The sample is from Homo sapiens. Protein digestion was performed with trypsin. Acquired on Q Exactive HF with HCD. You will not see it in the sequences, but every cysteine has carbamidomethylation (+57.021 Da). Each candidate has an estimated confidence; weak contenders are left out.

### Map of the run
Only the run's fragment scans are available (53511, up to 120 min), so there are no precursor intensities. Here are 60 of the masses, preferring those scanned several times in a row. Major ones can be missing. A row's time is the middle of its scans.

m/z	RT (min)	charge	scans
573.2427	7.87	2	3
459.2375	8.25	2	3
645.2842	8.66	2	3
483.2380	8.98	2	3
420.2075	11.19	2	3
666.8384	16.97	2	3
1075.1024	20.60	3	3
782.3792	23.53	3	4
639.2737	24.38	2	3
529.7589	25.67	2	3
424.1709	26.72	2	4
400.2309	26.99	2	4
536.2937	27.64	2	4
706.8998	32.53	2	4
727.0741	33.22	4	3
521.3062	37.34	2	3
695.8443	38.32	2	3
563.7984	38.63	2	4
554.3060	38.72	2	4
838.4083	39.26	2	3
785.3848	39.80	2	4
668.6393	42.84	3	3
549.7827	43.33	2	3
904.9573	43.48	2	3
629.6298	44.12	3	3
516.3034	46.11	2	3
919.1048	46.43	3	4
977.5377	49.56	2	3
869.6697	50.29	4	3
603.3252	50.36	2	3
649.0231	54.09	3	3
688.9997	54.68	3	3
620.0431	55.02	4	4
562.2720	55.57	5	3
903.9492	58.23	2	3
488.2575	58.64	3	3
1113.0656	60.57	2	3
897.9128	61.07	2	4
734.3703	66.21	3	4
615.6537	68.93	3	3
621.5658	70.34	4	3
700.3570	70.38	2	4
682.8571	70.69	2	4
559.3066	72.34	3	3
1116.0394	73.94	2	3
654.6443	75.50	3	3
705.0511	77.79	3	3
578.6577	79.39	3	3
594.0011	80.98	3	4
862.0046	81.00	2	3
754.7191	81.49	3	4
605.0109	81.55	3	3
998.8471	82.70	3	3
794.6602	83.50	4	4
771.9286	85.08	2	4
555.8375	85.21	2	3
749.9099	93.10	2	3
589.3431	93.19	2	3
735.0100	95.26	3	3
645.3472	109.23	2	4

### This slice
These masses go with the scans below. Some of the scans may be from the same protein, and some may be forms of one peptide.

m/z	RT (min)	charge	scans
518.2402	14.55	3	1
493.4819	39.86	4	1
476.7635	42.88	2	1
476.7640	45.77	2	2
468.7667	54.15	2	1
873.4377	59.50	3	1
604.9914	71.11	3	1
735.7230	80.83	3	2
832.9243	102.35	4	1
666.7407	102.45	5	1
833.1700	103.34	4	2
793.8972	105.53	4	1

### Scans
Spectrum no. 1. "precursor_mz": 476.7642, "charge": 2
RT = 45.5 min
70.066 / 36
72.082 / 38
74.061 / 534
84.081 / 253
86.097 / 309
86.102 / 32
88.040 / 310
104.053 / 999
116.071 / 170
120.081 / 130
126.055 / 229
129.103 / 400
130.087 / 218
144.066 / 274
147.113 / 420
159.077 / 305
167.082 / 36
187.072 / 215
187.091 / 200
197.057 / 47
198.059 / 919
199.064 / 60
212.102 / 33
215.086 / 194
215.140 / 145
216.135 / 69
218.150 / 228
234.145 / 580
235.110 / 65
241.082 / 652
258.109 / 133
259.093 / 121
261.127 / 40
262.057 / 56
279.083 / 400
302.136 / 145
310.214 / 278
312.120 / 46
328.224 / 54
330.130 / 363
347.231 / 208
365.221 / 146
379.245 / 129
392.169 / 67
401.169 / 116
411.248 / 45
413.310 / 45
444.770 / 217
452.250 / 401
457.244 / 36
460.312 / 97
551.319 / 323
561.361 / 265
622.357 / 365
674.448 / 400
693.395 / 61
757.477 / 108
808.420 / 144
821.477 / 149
Peak identities:
147.113: y_1
234.145: y_2
347.231: y_3
460.312: y_4
561.361: y_5
674.448: y_6
821.477: y_7
411.248: y_7^2
279.083: b_2
392.169: b_3
129.103: y_1-H2O
130.087: y_1-NH3
216.135: y_2-H2O
379.245: y_7-CH4SO^2
215.086: b_2-CH4SO
444.770: precursor-CH4SO^2
310.214: LTL-H2O internal
328.224: LTL internal
74.061: immonium T
84.081: immonium K-NH3
86.097: immonium L/I
104.053: immonium M
Possible peptides:
- MM[+15.9949]LTLISK [high]
From: Sperm-associated antigen 1 (SPAG1, Q07617)

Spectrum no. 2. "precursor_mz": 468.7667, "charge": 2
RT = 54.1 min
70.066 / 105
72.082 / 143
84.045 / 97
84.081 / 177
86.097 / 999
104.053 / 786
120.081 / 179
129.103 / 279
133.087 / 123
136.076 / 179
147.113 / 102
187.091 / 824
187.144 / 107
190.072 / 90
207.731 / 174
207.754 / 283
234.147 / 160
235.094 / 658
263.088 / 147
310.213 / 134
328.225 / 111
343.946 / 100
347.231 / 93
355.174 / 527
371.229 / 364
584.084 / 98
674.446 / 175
Compared with scan 1, this peptide measures about 16.00 Da lighter. Recurring here: that scan's y_1, y_2, y_3 and y_6. Moved by the same mass: that scan's b_2 to 263.088.
Peak identities:
147.113: y_1
234.147: y_2
347.231: y_3
674.446: y_6
263.088: b_2
129.103: y_1-H2O
235.094: a_2
310.213: LTL-H2O internal
328.225: LTL internal
84.081: immonium K-NH3
86.097: immonium L/I
104.053: immonium M
Possible peptides:
- MMLTLISK [fairly high]
From: Sperm-associated antigen 1 (SPAG1, Q07617)

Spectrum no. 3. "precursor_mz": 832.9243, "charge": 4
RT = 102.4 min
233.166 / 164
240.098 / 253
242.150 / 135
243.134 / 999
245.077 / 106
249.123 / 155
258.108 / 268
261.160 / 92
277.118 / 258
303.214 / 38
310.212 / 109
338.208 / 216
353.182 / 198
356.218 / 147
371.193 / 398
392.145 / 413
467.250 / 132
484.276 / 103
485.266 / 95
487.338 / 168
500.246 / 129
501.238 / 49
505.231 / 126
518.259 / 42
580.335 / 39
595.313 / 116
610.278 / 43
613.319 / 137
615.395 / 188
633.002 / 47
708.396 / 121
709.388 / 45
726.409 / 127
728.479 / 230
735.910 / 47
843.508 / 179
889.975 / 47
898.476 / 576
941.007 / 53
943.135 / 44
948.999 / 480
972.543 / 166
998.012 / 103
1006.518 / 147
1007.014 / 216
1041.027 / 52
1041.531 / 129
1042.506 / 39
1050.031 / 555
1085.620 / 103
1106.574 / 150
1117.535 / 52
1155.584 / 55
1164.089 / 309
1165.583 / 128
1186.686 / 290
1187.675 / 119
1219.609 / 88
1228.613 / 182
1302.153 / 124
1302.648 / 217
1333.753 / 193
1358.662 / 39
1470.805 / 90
Peak identities:
303.214: y_2
487.338: y_4
615.395: y_5
728.479: y_6
843.508: y_7
972.543: y_8
1085.620: y_9
1186.686: y_10
1333.753: y_11
1470.805: y_12
735.910: y_12^2
898.476: y_15^2
948.999: y_16^2
633.002: y_16^3
1006.518: y_17^2
1050.031: y_18^2
1106.574: y_19^2
1164.089: y_20^2
1228.613: y_21^2
1302.153: y_22^2
243.134: b_2
356.218: b_3
485.266: b_4
613.319: b_5
726.409: b_6
1117.535: b_9
889.975: y_15-NH3^2
998.012: y_17-NH3^2
1041.027: y_18-H2O^2
1041.531: y_18-NH3^2
1155.584: y_20-NH3^2
1219.609: y_21-H2O^2
338.208: b_3-H2O
467.250: b_4-H2O
595.313: b_5-H2O
708.396: b_6-H2O
709.388: b_6-NH3
233.166: LF-CO internal
240.098: EQ-H2O internal
242.150: QL internal
245.077: ED internal
249.123: FT internal
258.108: EQ internal
261.160: LF internal
277.118: FE internal
353.182: IEQ-H2O internal
371.193: IEQ internal
392.145: FED internal
484.276: LIEQ internal
505.231: LFED internal
518.259: EQLF internal
610.278: PNNHF internal
1007.014: y_17^2 M+1
1302.648: y_22^2 M+1
Possible peptides:
- ELIEQLFEDLSDTPNNHFTLEDIQALKR [high]
From: Sperm-associated antigen 1 (SPAG1, Q07617)

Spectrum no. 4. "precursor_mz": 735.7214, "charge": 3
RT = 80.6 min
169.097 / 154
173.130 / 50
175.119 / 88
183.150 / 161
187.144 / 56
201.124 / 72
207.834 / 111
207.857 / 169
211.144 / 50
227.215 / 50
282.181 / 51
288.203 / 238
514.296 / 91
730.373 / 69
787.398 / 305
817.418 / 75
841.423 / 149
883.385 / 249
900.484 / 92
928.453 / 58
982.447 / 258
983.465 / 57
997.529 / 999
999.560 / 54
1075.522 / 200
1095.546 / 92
Peak identities:
175.119: y_1
288.203: y_2
514.296: y_4
730.373: y_6
787.398: y_7
900.484: y_8
997.529: y_9
883.385: b_7
982.447: b_8
1095.546: b_9
183.150: LP-CO internal
211.144: LP internal
Possible peptides:
- M[+15.9949]KDSYIEVLLPLGSEPELR [high]
From: Acyl-coenzyme A thioesterase 9, mitochondrial (ACOT9, Q9Y305)

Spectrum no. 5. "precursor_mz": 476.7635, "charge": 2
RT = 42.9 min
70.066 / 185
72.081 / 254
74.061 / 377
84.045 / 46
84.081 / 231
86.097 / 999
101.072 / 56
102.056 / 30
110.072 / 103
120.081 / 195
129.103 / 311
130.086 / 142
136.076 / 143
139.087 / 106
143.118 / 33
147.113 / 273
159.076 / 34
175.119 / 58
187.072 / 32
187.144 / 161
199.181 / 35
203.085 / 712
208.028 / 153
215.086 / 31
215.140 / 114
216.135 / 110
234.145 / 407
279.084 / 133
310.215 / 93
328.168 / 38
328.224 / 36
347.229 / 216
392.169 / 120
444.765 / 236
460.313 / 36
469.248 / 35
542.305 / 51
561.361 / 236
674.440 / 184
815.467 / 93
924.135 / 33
The same precursor as scan 1, but 3 min earlier. A modification may sit on another residue here, which would move the fragments between the two sites. Recurring here: that scan's b_2, b_3, y_1, y_2, y_3, y_4, y_5 and y_6.
Peak identities:
147.113: y_1
234.145: y_2
347.229: y_3
460.313: y_4
561.361: y_5
674.440: y_6
279.084: b_2
392.169: b_3
129.103: y_1-H2O
130.086: y_1-NH3
216.135: y_2-H2O
215.086: b_2-CH4SO
328.168: b_3-CH4SO
542.305: b_5-CH4SO
444.765: precursor-CH4SO^2
187.144: LT-CO internal
215.140: LT internal
310.215: LTL-H2O internal
328.224: LTL internal
74.061: immonium T
84.081: immonium K-NH3
86.097: immonium L/I
Possible peptides:
- M[+15.9949]MLTLISK [medium]
- MM[+15.9949]LTLISK [very low]
From: Sperm-associated antigen 1 (SPAG1, Q07617)

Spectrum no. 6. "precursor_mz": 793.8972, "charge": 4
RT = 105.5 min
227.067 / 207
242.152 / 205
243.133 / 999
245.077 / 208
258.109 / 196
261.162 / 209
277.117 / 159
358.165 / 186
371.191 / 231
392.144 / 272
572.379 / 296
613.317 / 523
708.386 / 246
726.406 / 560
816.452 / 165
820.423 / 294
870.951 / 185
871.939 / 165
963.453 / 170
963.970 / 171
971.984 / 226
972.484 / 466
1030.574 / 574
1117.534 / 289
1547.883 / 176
Against scan 3, this peptide measures about 156.11 Da lighter. The peaks in common include that scan's b_2, b_5, b_6 and b_9. Moved by the same mass, divided by the ion's charge: that scan's y_6 to 572.379 (y_5 here), y_8 to 816.452 (y_7 here), y_10 to 1030.574 (y_9 here), y_15^2 to 820.423 (y_14^2 here), y_16^2 to 870.951 (y_15^2 here).
Peak identities:
572.379: y_5
816.452: y_7
1030.574: y_9
820.423: y_14^2
870.951: y_15^2
971.984: y_17^2
243.133: b_2
613.317: b_5
726.406: b_6
1117.534: b_9
963.453: y_17-NH3^2
708.386: b_6-H2O
227.067: ED-H2O internal
242.152: QL internal
245.077: ED internal
258.109: EQ internal
261.162: LF internal
277.117: FE internal
371.191: IEQ internal
392.144: FED internal
972.484: y_17^2 M+1
Possible peptides:
- ELIEQLFEDLSDTPNNHFTLEDIQALK [fairly high]
From: Sperm-associated antigen 1 (SPAG1, Q07617)

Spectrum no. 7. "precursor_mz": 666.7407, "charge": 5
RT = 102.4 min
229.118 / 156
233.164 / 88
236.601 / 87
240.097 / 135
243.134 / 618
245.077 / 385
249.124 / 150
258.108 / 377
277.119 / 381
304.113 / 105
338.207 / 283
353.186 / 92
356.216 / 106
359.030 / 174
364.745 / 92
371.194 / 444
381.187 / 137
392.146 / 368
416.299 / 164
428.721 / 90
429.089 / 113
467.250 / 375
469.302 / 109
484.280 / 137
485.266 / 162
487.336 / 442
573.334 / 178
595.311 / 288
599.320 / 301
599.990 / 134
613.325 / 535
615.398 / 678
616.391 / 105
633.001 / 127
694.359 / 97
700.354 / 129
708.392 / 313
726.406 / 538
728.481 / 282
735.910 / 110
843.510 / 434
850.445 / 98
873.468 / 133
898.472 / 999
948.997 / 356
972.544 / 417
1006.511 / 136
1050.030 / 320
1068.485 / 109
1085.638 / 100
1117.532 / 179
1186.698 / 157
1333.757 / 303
Peak identities:
416.299: y_3
487.336: y_4
615.398: y_5
728.481: y_6
364.745: y_6^2
843.510: y_7
972.544: y_8
1085.638: y_9
1186.698: y_10
1333.757: y_11
735.910: y_12^2
898.472: y_15^2
599.320: y_15^3
948.997: y_16^2
633.001: y_16^3
1006.511: y_17^2
1050.030: y_18^2
700.354: y_18^3
243.134: b_2
356.216: b_3
485.266: b_4
613.325: b_5
726.406: b_6
873.468: b_7
1117.532: b_9
338.207: b_3-H2O
467.250: b_4-H2O
595.311: b_5-H2O
708.392: b_6-H2O
229.118: DL internal
240.097: EQ-H2O internal
245.077: ED internal
249.124: FT internal
258.108: EQ internal
277.119: FE internal
304.113: SDT internal
371.194: IEQ internal
392.146: FED internal
484.280: LIEQ internal
Possible peptides:
- ELIEQLFEDLSDTPNNHFTLEDIQALKR with an M+1 precursor [high]
From: Sperm-associated antigen 1 (SPAG1, Q07617)

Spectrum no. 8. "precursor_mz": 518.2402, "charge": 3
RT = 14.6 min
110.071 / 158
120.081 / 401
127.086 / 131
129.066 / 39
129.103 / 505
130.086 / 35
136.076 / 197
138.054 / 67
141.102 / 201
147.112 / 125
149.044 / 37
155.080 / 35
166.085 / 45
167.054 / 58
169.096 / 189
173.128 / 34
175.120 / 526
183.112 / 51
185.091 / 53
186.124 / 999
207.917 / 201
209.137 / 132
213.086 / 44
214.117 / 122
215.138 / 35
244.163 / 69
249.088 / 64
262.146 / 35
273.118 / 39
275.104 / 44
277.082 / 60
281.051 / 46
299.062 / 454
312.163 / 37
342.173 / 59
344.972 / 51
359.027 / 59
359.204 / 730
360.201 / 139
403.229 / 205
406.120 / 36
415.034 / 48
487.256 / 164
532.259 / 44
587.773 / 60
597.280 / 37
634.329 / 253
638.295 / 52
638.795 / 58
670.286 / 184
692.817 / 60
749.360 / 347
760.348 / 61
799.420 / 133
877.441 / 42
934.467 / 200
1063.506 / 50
Peak identities:
175.120: y_1
262.146: y_2
359.204: y_3
487.256: y_4
634.329: y_5
749.360: y_6
877.441: y_7
934.467: y_8
1063.506: y_9
532.259: y_9^2
670.286: y_11^2
214.117: b_2
342.173: y_3-NH3
587.773: y_10-H2O^2
638.295: y_11-CH4SO^2
186.124: a_2
185.091: PS internal
249.088: M[+15.9949]E-CO internal
277.082: M[+15.9949]E internal
120.081: immonium F
638.795: y_11-CH4SO^2 M+1
Possible peptides:
- NVM[+15.9949]EEGKDFQPSR [high]
From: Coatomer subunit beta' (COPB2, P35606)

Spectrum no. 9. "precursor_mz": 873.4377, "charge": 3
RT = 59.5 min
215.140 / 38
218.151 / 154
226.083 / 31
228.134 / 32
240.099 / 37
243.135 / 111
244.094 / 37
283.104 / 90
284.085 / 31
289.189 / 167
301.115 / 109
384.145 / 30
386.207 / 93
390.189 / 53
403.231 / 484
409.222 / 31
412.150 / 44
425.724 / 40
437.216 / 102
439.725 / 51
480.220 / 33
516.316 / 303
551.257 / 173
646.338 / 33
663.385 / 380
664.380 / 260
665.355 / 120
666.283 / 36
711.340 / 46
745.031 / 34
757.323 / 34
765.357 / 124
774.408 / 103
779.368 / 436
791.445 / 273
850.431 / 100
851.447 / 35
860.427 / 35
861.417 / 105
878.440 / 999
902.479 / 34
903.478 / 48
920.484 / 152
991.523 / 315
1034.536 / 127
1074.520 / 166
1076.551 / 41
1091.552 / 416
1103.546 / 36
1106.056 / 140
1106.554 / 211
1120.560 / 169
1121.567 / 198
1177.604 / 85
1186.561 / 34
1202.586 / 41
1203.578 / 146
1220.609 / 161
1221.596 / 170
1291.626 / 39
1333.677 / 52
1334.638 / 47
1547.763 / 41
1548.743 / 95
Peak identities: none made
Possible peptides: no confident match

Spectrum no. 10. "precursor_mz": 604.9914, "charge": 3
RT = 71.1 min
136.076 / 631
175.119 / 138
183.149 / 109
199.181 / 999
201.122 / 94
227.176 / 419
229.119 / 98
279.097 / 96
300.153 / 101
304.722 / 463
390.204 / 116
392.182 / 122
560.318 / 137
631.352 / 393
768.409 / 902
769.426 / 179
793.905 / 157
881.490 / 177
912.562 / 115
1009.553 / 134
Peak identities:
175.119: y_1
390.204: y_4
560.318: y_6
631.352: y_7
768.409: y_8
881.490: y_9
1009.553: y_10
793.905: y_15^2
227.176: b_2
199.181: a_2
201.122: DL-CO internal
229.119: DL internal
279.097: YD internal
300.153: DLA internal
392.182: LYD internal
136.076: immonium Y
Possible peptides:
- LLYDLADQLHAAVGASR [high]
From: Electron transfer flavoprotein subunit alpha, mitochondrial (ETFA, P13804)

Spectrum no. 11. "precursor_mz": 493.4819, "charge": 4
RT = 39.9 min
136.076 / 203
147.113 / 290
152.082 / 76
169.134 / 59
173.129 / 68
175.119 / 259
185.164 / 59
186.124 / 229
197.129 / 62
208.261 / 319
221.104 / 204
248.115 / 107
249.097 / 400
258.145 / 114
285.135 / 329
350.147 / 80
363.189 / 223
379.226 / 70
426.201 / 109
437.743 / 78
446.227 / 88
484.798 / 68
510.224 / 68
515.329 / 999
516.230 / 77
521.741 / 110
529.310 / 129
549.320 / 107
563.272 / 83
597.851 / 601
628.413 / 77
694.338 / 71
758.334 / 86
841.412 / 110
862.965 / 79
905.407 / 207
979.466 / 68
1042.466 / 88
Peak identities:
147.113: y_1
363.189: y_3
510.224: y_4
758.334: y_6
905.407: y_7
1042.466: y_8
521.741: y_8^2
285.135: b_5^2
258.145: y_2-H2O
446.227: y_4-CH4SO
694.338: y_6-CH4SO
841.412: y_7-CH4SO
248.115: b_2-H2O
249.097: b_2-NH3
350.147: b_3-NH3
Possible peptides:
- QHTTTNVFHFTFM[+15.9949]SEK [fairly high]
From: Acyl-coenzyme A thioesterase 9, mitochondrial (ACOT9, Q9Y305)

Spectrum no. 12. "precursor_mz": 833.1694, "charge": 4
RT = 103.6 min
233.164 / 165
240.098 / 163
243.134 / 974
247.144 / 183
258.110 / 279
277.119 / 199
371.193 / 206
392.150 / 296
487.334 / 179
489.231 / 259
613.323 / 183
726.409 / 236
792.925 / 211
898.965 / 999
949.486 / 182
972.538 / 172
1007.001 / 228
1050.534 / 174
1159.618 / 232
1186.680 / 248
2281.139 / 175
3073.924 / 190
Compared with scan 3, this peptide measures about 0.98 Da heavier. Recurring here: that scan's b_2, b_5, b_6, y_4, y_8 and y_10. Shifted by that mass, divided by the ion's charge: scan 3's y_15^2 to 898.965, y_16^2 to 949.486, y_17^2 to 1007.001, y_18^2 to 1050.534.
Peak identities:
487.334: y_4
972.538: y_8
1186.680: y_10
792.925: y_13^2
898.965: y_15^2
949.486: y_16^2
1007.001: y_17^2
1050.534: y_18^2
243.134: b_2
613.323: b_5
726.409: b_6
240.098: EQ-H2O internal
258.110: EQ internal
277.119: FE internal
371.193: IEQ internal
Possible peptides:
- ELIEQLFEDLSDTPN[+0.9840]NHFTLEDIQALKR [medium]
- ELIEQLFEDLSDTPNN[+0.9840]HFTLEDIQALKR [very low]
From: Sperm-associated antigen 1 (SPAG1, Q07617)

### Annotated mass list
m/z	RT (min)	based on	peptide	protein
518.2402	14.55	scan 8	NVM[+15.9949]EEGKDFQPSR	COPB2
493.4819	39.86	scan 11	QHTTTNVFHFTFM[+15.9949]SEK	ACOT9
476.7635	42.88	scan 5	M[+15.9949]MLTLISK (site uncertain)	SPAG1
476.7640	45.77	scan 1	MM[+15.9949]LTLISK	SPAG1
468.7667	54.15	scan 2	MMLTLISK	SPAG1
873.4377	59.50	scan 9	no label	-
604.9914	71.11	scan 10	LLYDLADQLHAAVGASR	ETFA
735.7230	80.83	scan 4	M[+15.9949]KDSYIEVLLPLGSEPELR	ACOT9
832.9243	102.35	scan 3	ELIEQLFEDLSDTPNNHFTLEDIQALKR	SPAG1
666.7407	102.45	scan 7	ELIEQLFEDLSDTPNNHFTLEDIQALKR with an M+1 precursor	SPAG1
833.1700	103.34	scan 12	ELIEQLFEDLSDTPN[+0.9840]NHFTLEDIQALKR (site uncertain)	SPAG1
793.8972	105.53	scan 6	ELIEQLFEDLSDTPNNHFTLEDIQALK	SPAG1

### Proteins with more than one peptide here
- Scans 1, 2, 3, 5, 6, 7 and 12: 3 peptides of Sperm-associated antigen 1 (SPAG1, Q07617). These scans cover residues 884-891 and 895-922 of its 926 residues.
- Scans 4 and 11: 2 peptides of Acyl-coenzyme A thioesterase 9, mitochondrial (ACOT9, Q9Y305). These scans cover residues 83-101 and 384-399 of its 439 residues.